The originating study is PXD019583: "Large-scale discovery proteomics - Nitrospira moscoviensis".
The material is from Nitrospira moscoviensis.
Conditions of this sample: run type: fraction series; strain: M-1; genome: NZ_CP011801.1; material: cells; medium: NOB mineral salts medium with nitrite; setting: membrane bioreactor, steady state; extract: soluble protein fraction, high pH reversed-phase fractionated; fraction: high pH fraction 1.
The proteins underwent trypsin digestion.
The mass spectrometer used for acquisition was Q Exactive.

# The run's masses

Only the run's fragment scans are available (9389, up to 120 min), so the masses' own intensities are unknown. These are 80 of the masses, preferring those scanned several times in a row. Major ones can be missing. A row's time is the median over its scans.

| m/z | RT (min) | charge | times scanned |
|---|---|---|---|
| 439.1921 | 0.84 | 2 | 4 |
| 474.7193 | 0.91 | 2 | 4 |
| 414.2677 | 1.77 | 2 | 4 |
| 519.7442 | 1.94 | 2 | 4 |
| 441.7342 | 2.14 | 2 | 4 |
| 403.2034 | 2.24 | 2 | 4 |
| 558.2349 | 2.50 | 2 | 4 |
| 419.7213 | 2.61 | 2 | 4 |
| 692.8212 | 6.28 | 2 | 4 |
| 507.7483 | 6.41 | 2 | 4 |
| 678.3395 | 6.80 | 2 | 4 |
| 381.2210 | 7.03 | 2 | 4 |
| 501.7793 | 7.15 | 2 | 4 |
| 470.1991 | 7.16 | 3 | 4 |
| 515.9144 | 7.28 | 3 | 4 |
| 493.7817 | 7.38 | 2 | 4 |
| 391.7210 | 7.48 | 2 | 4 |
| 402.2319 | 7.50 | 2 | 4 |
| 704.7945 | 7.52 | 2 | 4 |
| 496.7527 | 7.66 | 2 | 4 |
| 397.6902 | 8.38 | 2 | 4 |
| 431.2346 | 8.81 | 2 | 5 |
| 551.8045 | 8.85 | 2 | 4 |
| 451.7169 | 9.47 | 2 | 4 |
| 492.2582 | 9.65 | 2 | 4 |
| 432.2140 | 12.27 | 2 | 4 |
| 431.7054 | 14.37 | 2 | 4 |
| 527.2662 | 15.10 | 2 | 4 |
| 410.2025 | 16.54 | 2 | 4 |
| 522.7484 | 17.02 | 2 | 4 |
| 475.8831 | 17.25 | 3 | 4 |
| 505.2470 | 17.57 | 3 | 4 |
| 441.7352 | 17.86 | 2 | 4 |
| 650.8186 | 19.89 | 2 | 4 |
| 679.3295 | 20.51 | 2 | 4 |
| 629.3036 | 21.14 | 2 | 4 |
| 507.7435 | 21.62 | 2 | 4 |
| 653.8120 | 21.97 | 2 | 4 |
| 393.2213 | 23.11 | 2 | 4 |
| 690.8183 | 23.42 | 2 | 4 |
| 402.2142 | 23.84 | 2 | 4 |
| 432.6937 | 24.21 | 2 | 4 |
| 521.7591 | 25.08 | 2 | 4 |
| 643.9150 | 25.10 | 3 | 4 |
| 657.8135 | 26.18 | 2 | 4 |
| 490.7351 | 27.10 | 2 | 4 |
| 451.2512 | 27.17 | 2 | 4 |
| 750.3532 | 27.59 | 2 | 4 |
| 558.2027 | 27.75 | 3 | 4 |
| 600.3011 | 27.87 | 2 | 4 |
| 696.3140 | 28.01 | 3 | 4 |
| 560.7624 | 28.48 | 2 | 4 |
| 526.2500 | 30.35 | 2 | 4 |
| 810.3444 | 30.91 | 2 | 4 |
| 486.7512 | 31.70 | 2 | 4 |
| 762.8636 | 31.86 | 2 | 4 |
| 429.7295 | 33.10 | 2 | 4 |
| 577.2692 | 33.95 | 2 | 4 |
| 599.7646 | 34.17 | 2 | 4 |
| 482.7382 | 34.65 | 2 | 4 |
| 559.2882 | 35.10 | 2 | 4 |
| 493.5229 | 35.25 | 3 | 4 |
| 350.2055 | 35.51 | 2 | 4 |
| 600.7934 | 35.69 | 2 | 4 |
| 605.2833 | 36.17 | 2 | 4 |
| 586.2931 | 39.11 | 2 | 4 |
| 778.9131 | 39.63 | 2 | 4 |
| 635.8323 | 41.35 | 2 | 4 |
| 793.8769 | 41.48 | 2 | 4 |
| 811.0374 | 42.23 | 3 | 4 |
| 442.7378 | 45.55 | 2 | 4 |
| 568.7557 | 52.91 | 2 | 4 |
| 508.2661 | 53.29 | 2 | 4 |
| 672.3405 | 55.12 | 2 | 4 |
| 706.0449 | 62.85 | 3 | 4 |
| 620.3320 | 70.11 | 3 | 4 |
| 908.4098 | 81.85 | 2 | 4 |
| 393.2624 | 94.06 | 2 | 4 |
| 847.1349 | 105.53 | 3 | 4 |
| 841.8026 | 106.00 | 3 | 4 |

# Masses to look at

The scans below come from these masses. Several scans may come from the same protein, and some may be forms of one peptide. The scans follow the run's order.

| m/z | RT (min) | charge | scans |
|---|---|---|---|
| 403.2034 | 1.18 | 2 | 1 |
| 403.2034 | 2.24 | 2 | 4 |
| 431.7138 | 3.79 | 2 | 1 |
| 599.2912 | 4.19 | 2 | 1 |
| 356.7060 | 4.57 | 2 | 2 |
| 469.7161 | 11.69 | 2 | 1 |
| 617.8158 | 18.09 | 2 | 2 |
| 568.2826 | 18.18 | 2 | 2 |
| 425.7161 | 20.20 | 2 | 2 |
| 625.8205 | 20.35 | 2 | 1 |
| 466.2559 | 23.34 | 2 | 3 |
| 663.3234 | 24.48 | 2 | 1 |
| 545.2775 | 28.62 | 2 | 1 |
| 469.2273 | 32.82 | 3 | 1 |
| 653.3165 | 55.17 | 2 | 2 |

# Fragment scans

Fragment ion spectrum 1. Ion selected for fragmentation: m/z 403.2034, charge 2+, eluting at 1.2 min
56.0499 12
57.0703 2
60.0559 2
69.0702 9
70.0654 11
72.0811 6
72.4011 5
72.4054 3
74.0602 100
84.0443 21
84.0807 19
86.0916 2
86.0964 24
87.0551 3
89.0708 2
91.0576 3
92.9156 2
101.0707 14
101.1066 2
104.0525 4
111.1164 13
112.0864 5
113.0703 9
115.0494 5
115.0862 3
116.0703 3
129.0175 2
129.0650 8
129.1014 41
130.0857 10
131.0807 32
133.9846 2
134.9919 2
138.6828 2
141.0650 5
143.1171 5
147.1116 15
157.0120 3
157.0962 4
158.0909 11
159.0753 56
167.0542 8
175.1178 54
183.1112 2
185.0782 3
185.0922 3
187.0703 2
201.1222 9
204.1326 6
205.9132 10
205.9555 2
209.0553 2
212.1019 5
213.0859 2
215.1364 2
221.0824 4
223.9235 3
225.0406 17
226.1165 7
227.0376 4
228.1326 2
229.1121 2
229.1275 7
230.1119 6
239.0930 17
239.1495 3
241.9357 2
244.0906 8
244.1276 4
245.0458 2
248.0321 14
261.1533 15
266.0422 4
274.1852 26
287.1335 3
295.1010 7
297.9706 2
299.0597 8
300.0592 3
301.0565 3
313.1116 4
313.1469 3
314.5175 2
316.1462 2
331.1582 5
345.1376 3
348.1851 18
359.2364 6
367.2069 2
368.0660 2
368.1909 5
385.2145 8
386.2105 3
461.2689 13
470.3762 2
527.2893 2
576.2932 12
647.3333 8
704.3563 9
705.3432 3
Top hit: TGADLSNK (prob. 0.99)
Peak annotations:
74.0602: a1
84.0807: Imm-K-NH3
86.0964: Imm-L/I
87.0551: Imm-N
101.1066: Imm-K
129.1014: y1-H2O
130.0857: y1-NH3
131.0807: a2
141.0650: b2-H2O
147.1116: y1
159.0753: b2
212.1019: b3-H2O
230.1119: b3
244.0906: GAD internal
244.1276: y2-NH3
261.1533: y2
316.1462: DLS internal
331.1582: y3-NH3
345.1376: b4
348.1851: y3
461.2689: y4
576.2932: y5
647.3333: y6
704.3563: y7

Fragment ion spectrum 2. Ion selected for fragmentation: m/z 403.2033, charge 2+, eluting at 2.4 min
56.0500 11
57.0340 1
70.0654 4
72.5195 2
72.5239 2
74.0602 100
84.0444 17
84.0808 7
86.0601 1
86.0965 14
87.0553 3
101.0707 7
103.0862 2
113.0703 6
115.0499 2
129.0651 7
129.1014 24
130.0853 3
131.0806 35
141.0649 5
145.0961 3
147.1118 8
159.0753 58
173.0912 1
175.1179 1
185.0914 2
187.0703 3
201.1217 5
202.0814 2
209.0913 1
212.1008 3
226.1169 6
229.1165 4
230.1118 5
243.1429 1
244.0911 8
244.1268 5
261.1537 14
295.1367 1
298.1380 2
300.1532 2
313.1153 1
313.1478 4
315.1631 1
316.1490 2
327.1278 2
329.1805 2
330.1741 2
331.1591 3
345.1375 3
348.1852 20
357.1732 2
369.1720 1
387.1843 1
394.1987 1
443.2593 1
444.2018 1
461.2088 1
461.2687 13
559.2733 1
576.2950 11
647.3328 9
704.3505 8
Same precursor as scan 1. The peaks in common include that scan's b4, y1, y2, y3, y4, y5, y6 and y7.
Top hit: TGADLSNK (prob. 0.99)
Peak annotations:
74.0602: a1
84.0808: Imm-K-NH3
86.0965: Imm-L/I
87.0553: Imm-N
101.0707: GA-CO internal
129.0651: GA internal
129.1014: y1-H2O
130.0853: y1-NH3
131.0806: a2
141.0649: b2-H2O
147.1118: y1
159.0753: b2
187.0703: AD internal
201.1217: LS internal
202.0814: SN internal
212.1008: b3-H2O
229.1165: DL internal
230.1118: b3
243.1429: y2-H2O
244.0911: GAD internal
244.1268: y2-NH3
261.1537: y2
298.1380: DLS-H2O internal
300.1532: ADL internal
315.1631: y6-H2O++
316.1490: DLS internal
327.1278: b4-H2O
330.1741: y3-H2O
331.1591: y3-NH3
345.1375: b4
348.1852: y3
357.1732: GADL internal
387.1843: ADLS internal
394.1987: prec-H2O++
443.2593: y4-H2O
461.2687: y4
559.2733: y5-NH3
576.2950: y5
647.3328: y6
704.3505: y7

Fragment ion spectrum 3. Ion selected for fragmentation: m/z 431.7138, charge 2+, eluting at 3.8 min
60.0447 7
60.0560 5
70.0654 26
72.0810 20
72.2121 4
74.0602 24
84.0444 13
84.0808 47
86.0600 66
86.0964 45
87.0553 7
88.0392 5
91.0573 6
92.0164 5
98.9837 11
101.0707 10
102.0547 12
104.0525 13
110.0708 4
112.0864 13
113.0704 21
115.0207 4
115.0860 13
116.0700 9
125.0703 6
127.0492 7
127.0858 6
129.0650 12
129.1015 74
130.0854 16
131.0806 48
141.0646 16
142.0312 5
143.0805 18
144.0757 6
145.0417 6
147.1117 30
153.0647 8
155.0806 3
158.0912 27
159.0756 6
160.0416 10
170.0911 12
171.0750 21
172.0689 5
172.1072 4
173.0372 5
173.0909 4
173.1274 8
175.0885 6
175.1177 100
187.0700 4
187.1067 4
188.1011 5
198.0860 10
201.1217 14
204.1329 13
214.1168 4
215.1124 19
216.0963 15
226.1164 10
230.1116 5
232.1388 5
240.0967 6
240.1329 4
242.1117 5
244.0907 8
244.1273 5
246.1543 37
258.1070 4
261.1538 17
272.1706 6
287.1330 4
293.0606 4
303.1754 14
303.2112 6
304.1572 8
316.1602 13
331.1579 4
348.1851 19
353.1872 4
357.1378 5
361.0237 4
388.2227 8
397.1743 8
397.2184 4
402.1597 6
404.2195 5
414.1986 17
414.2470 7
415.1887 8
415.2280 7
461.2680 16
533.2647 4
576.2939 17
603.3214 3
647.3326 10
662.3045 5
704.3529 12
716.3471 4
Against scan 1, this peptide measures about 57.02 Da heavier. Shared peaks include scan 1's y1, y2, y3, y4, y5, y6 and y7. Shifted by that mass: that scan's b2 to 216.0963, b3 to 287.1330, b4 to 402.1597.
Top hit: (cam)-TGADLSNK (prob. 0.90)
Peak annotations:
60.0447: Imm-S
74.0602: Imm-T
84.0808: Imm-K-NH3
86.0964: Imm-L/I
87.0553: Imm-N
88.0392: Imm-D
129.1015: y1-H2O
130.0854: y1-NH3
131.0806: a1
147.1117: y1
159.0756: b1
188.1011: a2
198.0860: b2-H2O
216.0963: b2
244.0907: GAD internal
244.1273: y2-NH3
261.1538: y2
287.1330: b3
331.1579: y3-NH3
348.1851: y3
402.1597: b4
461.2680: y4
576.2939: y5
647.3326: y6
704.3529: y7

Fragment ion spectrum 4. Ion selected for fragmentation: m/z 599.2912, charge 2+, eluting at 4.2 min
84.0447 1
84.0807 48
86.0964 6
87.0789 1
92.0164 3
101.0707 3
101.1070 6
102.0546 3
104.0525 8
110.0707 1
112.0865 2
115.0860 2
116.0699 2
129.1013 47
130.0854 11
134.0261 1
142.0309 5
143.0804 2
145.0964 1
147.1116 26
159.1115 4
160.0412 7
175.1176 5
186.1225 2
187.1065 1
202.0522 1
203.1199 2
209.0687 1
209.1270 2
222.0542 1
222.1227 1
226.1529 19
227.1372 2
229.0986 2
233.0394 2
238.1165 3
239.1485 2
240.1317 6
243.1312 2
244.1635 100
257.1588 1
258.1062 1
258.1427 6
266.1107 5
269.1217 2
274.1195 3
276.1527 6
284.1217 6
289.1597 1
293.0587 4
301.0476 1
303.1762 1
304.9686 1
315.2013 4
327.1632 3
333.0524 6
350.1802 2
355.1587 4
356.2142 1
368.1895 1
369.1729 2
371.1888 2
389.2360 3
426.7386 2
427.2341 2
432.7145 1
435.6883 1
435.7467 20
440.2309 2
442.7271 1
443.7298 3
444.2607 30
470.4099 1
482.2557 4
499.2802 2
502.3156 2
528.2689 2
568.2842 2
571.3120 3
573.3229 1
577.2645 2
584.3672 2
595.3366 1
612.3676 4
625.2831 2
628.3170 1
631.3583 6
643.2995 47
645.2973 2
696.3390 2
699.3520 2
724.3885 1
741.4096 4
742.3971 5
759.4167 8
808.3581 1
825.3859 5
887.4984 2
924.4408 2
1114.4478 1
Top hit: AAMVEQQHQR (prob. 0.90)
Peak annotations:
84.0447: Imm-E-H2O
101.0707: Imm-Q
102.0546: Imm-E
104.0525: Imm-M
110.0707: Imm-H
112.0865: Imm-R-NH3
115.0860: a2
143.0804: b2
175.1176: y1
274.1195: b3
303.1762: y2
440.2309: y3
568.2842: y4
696.3390: y5
808.3581: y6-NH3
825.3859: y6
924.4408: y7

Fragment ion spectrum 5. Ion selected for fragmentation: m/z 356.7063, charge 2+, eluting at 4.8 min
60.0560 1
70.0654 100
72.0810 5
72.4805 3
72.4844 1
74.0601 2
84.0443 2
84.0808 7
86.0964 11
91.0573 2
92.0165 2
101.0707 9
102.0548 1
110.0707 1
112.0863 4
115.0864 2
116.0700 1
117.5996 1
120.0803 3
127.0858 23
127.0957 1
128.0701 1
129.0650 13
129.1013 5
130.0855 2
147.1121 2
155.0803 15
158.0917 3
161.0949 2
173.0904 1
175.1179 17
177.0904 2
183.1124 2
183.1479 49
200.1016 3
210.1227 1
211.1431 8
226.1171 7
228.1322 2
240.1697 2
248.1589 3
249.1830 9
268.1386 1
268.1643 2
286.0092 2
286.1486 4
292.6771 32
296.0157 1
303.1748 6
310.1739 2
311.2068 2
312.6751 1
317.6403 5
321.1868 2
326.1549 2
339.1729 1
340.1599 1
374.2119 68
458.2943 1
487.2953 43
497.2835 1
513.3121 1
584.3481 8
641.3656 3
Top hit: AGPIAQR (prob. 0.99)
Peak annotations:
70.0654: Imm-P
84.0443: Imm-Q-NH3
86.0964: Imm-L/I
101.0707: a2
112.0863: Imm-R-NH3
127.0858: GP-CO internal
129.0650: b2
155.0803: GP internal
158.0917: y1-NH3
175.1179: y1
183.1479: PI-CO internal
200.1016: AQ internal
211.1431: PI internal
226.1171: b3
268.1643: GPI internal
286.1486: y2-NH3
292.6771: y5++
303.1748: y2
312.6751: y6-NH3++
321.1868: y6++
374.2119: y3
487.2953: y4
584.3481: y5
641.3656: y6

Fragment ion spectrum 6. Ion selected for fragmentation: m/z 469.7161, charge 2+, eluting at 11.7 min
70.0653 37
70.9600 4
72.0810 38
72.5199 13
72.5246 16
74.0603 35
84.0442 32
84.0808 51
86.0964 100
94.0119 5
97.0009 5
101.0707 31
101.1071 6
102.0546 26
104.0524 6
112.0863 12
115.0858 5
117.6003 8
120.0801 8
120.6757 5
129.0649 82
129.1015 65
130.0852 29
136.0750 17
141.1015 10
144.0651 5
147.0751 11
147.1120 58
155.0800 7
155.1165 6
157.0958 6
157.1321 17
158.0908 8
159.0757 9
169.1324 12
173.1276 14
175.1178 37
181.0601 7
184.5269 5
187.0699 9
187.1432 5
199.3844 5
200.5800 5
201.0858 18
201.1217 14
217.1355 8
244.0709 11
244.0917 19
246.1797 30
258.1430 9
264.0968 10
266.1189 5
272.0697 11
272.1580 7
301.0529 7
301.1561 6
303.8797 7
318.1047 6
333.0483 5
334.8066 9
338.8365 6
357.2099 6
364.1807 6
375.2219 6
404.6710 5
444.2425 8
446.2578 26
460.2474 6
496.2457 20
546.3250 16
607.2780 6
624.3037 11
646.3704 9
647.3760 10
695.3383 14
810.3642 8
Top hit: GADAQSSFR (prob. 0.99)
Peak annotations:
84.0442: Imm-Q-NH3
101.0707: a2
112.0863: Imm-R-NH3
120.0801: Imm-F
129.0649: b2
158.0908: y1-NH3
175.1178: y1
244.0917: b3
496.2457: y4
607.2780: y5-NH3
624.3037: y5
695.3383: y6
810.3642: y7

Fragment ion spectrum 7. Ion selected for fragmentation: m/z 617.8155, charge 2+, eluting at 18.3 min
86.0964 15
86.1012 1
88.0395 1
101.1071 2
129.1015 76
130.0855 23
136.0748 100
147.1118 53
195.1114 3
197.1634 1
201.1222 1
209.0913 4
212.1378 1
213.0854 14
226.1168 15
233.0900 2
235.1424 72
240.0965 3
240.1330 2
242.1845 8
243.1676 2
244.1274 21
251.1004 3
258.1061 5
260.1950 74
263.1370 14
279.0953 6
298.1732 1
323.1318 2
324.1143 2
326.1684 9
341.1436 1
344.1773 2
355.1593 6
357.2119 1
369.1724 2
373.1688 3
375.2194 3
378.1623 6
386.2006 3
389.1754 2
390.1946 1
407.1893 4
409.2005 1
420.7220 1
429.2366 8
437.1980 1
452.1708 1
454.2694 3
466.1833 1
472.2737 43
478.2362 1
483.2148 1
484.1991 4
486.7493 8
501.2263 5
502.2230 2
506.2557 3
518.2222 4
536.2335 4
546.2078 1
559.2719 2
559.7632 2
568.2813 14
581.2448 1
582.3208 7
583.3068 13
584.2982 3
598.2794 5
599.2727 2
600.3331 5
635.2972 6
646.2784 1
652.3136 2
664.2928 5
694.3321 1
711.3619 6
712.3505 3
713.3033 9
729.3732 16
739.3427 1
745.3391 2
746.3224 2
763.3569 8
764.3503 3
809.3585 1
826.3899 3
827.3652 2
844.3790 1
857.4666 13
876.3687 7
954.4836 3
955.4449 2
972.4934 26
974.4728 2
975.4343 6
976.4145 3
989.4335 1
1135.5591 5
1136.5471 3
Top hit: VYDKEQPDLK (prob. 0.99)
Peak annotations:
86.0964: Imm-L/I
88.0395: Imm-D
101.1071: Imm-K
129.1015: y1-H2O
130.0855: y1-NH3
136.0748: Imm-Y
147.1118: y1
213.0854: PD internal
226.1168: QP internal
235.1424: a2
240.0965: EQ-H2O internal
242.1845: y2-H2O
243.1676: y2-NH3
244.1274: DK internal
251.1004: YD-CO internal
258.1061: EQ internal
260.1950: y2
263.1370: b2
279.0953: YD internal
326.1684: PDL internal
341.1436: QPD internal
355.1593: EQP internal
357.2119: y3-H2O
373.1688: DKE internal
375.2194: y3
378.1623: b3
386.2006: KEQ internal
407.1893: YDK internal
420.7220: y7-NH3++
429.2366: y7++
472.2737: y4
478.2362: y8-NH3++
486.7493: y8++
501.2263: DKEQ internal
506.2557: b4
536.2335: YDKE internal
559.2719: y9-H2O++
559.7632: y9-NH3++
568.2813: y9++
582.3208: y5-H2O
583.3068: y5-NH3
600.3331: y5
635.2972: b5
711.3619: y6-H2O
712.3505: y6-NH3
729.3732: y6
745.3391: b6-H2O
763.3569: b6
857.4666: y7
954.4836: y8-H2O
972.4934: y8
975.4343: b8
1135.5591: y9

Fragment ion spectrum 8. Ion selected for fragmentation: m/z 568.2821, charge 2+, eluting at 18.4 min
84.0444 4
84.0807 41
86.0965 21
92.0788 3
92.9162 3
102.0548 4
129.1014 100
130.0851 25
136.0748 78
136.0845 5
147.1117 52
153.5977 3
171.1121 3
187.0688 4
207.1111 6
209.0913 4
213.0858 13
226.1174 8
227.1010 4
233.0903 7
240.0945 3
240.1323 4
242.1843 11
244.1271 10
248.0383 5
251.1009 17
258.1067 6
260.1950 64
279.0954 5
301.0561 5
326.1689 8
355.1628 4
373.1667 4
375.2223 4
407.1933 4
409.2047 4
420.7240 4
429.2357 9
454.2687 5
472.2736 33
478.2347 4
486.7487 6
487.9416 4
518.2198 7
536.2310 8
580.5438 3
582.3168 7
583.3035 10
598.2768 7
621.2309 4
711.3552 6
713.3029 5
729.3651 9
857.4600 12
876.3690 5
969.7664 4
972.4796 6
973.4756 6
Against scan 7, this peptide measures about 99.07 Da lighter. Recurring here: that scan's y2, y3, y4, y6, y7, y7++, y8 and y8++. Moved by the same mass: that scan's b3 to 279.0954 (b2 here), b4 to 407.1933 (b3 here), b5 to 536.2310 (b4 here), b8 to 876.3690 (b7 here).
Top hit: YDKEQPDLK (prob. 0.99)
Peak annotations:
84.0444: Imm-E-H2O
84.0807: Imm-K-NH3
86.0965: Imm-L/I
102.0548: Imm-E
129.1014: y1-H2O
130.0851: y1-NH3
136.0748: Imm-Y
147.1117: y1
213.0858: PD internal
226.1174: QP internal
240.0945: EQ-H2O internal
242.1843: y2-H2O
244.1271: DK internal
251.1009: a2
258.1067: EQ internal
260.1950: y2
279.0954: b2
326.1689: PDL internal
373.1667: DKE internal
375.2223: y3
407.1933: b3
420.7240: y7-NH3++
429.2357: y7++
454.2687: y4-H2O
472.2736: y4
478.2347: y8-NH3++
486.7487: y8++
518.2198: b4-H2O
536.2310: b4
582.3168: y5-H2O
583.3035: y5-NH3
711.3552: y6-H2O
729.3651: y6
857.4600: y7
876.3690: b7
972.4796: y8
973.4756: y8 isotope

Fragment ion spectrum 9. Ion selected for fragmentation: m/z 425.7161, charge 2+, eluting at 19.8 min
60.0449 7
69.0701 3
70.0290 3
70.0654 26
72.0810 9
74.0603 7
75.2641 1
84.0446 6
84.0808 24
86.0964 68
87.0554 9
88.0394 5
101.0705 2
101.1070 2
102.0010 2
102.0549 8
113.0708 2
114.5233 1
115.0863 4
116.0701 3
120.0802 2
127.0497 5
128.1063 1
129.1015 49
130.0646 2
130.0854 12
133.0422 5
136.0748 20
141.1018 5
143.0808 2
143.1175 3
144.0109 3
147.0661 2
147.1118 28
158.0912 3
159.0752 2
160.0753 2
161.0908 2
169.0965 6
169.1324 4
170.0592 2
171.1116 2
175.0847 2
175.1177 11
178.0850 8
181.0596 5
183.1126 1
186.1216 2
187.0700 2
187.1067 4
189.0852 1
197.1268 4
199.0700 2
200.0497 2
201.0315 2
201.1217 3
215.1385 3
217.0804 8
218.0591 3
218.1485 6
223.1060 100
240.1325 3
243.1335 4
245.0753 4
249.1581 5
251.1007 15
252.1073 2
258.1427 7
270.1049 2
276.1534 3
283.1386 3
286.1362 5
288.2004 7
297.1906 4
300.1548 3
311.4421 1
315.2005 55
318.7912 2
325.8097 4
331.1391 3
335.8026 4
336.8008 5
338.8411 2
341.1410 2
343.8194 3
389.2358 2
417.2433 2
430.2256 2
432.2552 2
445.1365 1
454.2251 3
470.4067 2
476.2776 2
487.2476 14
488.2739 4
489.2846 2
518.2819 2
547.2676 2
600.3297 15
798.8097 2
Top hit: SYIGDPAK (prob. 0.50) / SYLGDPAK (prob. 0.50)
The I/L forms fit the peaks equally well.
Peak annotations, assuming the first:
60.0449: a1
70.0654: Imm-P
84.0808: Imm-K-NH3
86.0964: Imm-L/I
88.0394: Imm-D
101.1070: Imm-K
129.1015: y1-H2O
130.0854: y1-NH3
136.0748: Imm-Y
141.1018: PA-CO internal
143.1175: IG-CO internal
147.1118: y1
169.0965: PA internal
171.1116: IG internal
201.1217: y2-NH3
218.1485: y2
223.1060: a2
251.1007: b2
270.1049: GDP internal
286.1362: IGD internal
297.1906: y3-H2O
315.2005: y3
341.1410: GDPA internal
430.2256: y4
487.2476: y5
600.3297: y6

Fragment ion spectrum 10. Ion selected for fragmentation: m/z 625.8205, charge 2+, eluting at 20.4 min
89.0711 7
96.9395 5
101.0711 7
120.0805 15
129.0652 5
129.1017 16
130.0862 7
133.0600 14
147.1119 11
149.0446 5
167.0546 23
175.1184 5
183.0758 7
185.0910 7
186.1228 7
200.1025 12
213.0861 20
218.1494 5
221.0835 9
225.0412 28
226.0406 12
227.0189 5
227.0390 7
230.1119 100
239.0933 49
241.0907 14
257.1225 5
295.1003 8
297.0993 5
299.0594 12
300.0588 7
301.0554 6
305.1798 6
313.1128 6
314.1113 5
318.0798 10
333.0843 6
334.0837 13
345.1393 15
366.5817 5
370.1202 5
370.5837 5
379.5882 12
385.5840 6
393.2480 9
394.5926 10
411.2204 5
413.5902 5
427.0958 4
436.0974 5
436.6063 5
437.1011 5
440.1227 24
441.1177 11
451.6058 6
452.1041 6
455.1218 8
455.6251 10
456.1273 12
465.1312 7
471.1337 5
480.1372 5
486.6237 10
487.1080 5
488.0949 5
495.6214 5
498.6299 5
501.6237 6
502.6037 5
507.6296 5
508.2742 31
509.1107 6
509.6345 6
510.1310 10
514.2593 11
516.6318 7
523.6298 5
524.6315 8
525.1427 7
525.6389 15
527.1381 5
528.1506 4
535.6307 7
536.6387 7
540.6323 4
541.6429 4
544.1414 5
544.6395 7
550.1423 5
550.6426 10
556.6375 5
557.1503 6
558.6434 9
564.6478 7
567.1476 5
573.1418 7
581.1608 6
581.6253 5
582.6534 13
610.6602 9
Top hit: AQGKEPPVVDPN (prob. 0.99)
Peak annotations:
101.0711: Imm-Q
133.0600: y1
183.0758: b2-NH3
200.1025: b2
213.0861: y2-NH3
230.1119: y2
257.1225: b3
345.1393: y3
514.2593: b5

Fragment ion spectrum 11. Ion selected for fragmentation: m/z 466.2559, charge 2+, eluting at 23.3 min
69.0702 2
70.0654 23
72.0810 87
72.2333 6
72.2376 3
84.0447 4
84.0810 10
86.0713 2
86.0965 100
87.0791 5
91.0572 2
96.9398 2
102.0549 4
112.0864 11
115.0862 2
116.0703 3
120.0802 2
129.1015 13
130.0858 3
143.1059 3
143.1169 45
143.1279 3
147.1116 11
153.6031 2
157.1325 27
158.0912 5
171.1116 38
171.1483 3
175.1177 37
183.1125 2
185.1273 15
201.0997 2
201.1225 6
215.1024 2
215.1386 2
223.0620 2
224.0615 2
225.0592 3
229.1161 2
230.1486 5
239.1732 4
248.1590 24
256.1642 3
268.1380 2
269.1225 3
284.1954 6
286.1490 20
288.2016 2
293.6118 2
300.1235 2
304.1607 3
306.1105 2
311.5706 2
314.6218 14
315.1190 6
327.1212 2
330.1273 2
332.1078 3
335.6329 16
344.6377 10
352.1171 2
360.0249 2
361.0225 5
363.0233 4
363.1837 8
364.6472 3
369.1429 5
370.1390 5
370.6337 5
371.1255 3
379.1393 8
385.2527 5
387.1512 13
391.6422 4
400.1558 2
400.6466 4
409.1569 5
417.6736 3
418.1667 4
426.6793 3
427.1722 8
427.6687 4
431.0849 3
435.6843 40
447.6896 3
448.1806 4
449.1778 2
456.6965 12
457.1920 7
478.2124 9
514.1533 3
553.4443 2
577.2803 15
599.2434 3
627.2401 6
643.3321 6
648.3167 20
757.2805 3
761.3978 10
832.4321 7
Top hit: VALAVDDTK (prob. 0.99)
Peak annotations:
72.0810: Imm-V
84.0810: Imm-K-NH3
86.0965: Imm-L/I
129.1015: y1-H2O
130.0858: y1-NH3
143.1169: a2
147.1116: y1
157.1325: AL-CO internal
171.1116: b2
185.1273: AL internal
215.1024: VD internal
230.1486: y2-H2O
248.1590: y2
256.1642: ALA internal
284.1954: b3
330.1273: VDD internal
332.1078: DDT internal
363.1837: y3
478.2124: y4
577.2803: y5
648.3167: y6
761.3978: y7
832.4321: y8

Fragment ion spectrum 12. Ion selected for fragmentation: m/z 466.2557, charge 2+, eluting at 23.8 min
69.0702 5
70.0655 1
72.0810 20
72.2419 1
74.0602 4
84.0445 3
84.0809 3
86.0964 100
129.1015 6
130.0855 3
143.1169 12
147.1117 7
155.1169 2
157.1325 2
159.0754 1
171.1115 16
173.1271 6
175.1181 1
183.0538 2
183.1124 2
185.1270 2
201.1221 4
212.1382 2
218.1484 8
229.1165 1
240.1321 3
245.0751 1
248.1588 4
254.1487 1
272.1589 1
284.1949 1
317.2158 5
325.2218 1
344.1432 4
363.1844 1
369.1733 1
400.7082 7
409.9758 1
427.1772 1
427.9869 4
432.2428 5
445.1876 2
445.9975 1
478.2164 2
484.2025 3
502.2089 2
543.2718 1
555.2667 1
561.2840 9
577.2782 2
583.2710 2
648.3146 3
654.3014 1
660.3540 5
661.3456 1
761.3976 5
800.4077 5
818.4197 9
The same precursor as scan 11 and at about the same time. The peaks in common include that scan's b2, b3, y1, y2, y3, y5, y6 and y7.
Top hit: VALAVDDTK (prob. 0.95)
Peak annotations:
72.0810: Imm-V
74.0602: Imm-T
84.0809: Imm-K-NH3
86.0964: Imm-L/I
129.1015: y1-H2O
130.0855: y1-NH3
143.1169: a2
147.1117: y1
157.1325: AL-CO internal
171.1115: b2
185.1270: AL internal
248.1588: y2
284.1949: b3
363.1844: y3
577.2782: y5
648.3146: y6
761.3976: y7
Another precursor seems to contribute: IGTVEDVAK, charge 2, m/z 466.26; its peaks: y2 218.1484, b3 272.1589, y3 317.2158, y4 432.2428, y5 561.2840, y6 660.3540, y8 818.4197

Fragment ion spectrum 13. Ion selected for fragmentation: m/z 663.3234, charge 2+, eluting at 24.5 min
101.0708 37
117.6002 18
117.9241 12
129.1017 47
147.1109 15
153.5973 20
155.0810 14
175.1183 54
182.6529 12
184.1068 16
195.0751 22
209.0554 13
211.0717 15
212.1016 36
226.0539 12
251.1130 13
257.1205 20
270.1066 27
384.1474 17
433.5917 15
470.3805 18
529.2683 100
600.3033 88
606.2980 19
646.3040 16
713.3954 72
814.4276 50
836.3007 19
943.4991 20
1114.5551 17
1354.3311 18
Top hit: NPGDQTIAPGAER (prob. 0.99)
Peak annotations:
101.0708: Imm-Q
155.0810: PG internal
175.1183: y1
184.1068: a2
195.0751: b2-NH3
212.1016: b2
251.1130: b3-H2O
270.1066: PGD internal
384.1474: b4
529.2683: y5
600.3033: y6
606.2980: y12++
713.3954: y7
814.4276: y8
1114.5551: y11

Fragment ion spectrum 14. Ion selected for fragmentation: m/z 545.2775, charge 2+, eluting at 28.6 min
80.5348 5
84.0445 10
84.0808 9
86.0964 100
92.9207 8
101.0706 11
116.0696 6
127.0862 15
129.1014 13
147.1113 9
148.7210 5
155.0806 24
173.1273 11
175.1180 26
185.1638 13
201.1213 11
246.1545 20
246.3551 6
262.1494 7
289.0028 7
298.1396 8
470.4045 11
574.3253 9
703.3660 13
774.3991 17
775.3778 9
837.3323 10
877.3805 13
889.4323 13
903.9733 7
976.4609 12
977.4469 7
Top hit: LSDAEQALSR (prob. 0.99)
Peak annotations:
84.0445: Imm-E-H2O
86.0964: Imm-L/I
101.0706: Imm-Q
173.1273: a2
175.1180: y1
201.1213: b2
262.1494: y2
298.1396: b3-H2O
574.3253: y5
703.3660: y6
774.3991: y7
889.4323: y8
976.4609: y9

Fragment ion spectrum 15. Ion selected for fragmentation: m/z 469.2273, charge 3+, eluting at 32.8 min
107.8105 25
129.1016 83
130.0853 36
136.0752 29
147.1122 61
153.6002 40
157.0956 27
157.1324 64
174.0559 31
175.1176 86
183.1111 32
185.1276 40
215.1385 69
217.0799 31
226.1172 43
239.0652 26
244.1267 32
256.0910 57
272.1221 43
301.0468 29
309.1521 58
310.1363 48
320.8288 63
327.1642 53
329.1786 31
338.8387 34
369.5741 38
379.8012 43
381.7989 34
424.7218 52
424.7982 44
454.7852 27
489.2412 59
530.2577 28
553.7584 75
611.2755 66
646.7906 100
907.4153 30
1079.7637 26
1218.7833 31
Top hit: IADEEGMLSERR (prob. 0.99)
Peak annotations:
157.1324: a2
175.1176: y1
185.1276: b2
424.7218: y7++
489.2412: y8++
530.2577: y4-NH3
553.7584: y9++
611.2755: y10++
646.7906: y11++

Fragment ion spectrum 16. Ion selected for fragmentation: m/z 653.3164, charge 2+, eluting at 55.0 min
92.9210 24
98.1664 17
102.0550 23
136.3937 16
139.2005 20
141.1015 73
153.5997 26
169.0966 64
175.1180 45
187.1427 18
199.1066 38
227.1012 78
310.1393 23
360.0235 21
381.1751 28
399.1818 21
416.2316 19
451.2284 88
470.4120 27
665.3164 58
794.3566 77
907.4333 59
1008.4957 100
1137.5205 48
Top hit: APETIEVDFER (prob. 0.99)
Peak annotations:
102.0550: Imm-E
141.1015: a2
169.0966: b2
175.1180: y1
199.1066: PE-CO internal
227.1012: PE internal
381.1751: b4-H2O
399.1818: b4
451.2284: y3
665.3164: y5
794.3566: y6
907.4333: y7
1008.4957: y8
1137.5205: y9

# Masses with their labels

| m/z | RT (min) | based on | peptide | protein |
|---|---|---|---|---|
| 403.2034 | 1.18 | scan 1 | TGADLSNK | Plastocyanin-like domain-containing protein (A0A0K2GHG0) |
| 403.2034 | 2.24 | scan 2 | TGADLSNK | Plastocyanin-like domain-containing protein (A0A0K2GHG0) |
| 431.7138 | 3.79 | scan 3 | (cam)-TGADLSNK | Plastocyanin-like domain-containing protein (A0A0K2GHG0) |
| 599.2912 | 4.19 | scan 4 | AAMVEQQHQR | Plastocyanin-like domain-containing protein (A0A0K2GHG0) |
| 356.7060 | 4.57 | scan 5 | AGPIAQR | Plastocyanin-like domain-containing protein (A0A0K2GHG0) |
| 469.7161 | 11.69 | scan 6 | GADAQSSFR | Uncharacterized protein (A0A0K2GBT3) |
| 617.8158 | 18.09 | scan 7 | VYDKEQPDLK | Plastocyanin-like domain-containing protein (A0A0K2GHG0) |
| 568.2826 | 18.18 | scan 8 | YDKEQPDLK | Plastocyanin-like domain-containing protein (A0A0K2GHG0) |
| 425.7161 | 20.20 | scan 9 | SYIGDPAK (I or L uncertain) | Plastocyanin-like domain-containing protein (A0A0K2GHG0) |
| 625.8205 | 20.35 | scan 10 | AQGKEPPVVDPN | Plastocyanin-like domain-containing protein (A0A0K2GHG0) |
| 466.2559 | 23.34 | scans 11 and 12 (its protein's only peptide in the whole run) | VALAVDDTK | Putative Universal stress protein (A0A0K2GH07) (rests on one peptide) |
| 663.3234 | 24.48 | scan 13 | NPGDQTIAPGAER | Plastocyanin-like domain-containing protein (A0A0K2GHG0) |
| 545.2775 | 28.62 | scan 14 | LSDAEQALSR | Uncharacterized protein (A0A0K2GBT3) |
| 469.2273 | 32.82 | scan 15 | IADEEGMLSERR | Uncharacterized protein (A0A0K2G9K5) |
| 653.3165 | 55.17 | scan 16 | APETIEVDFER | Plastocyanin-like domain-containing protein (A0A0K2GHG0) |

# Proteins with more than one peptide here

- Scans 1, 2, 3, 4, 5, 7, 8, 9, 10, 13 and 16: 9 peptides of Plastocyanin-like domain-containing protein (NITMOv2_3660, A0A0K2GHG0). These scans cover residues 69-78, 420-427, 748-759, 1073-1079, 1193-1202, 1246-1256, 1331-1343 and 1392-1399 of its 1614 residues.
- Scans 6 and 14: 2 peptides of Uncharacterized protein (NITMOv2_1994, A0A0K2GBT3). These scans cover residues 54-62 and 175-184 of its 227 residues.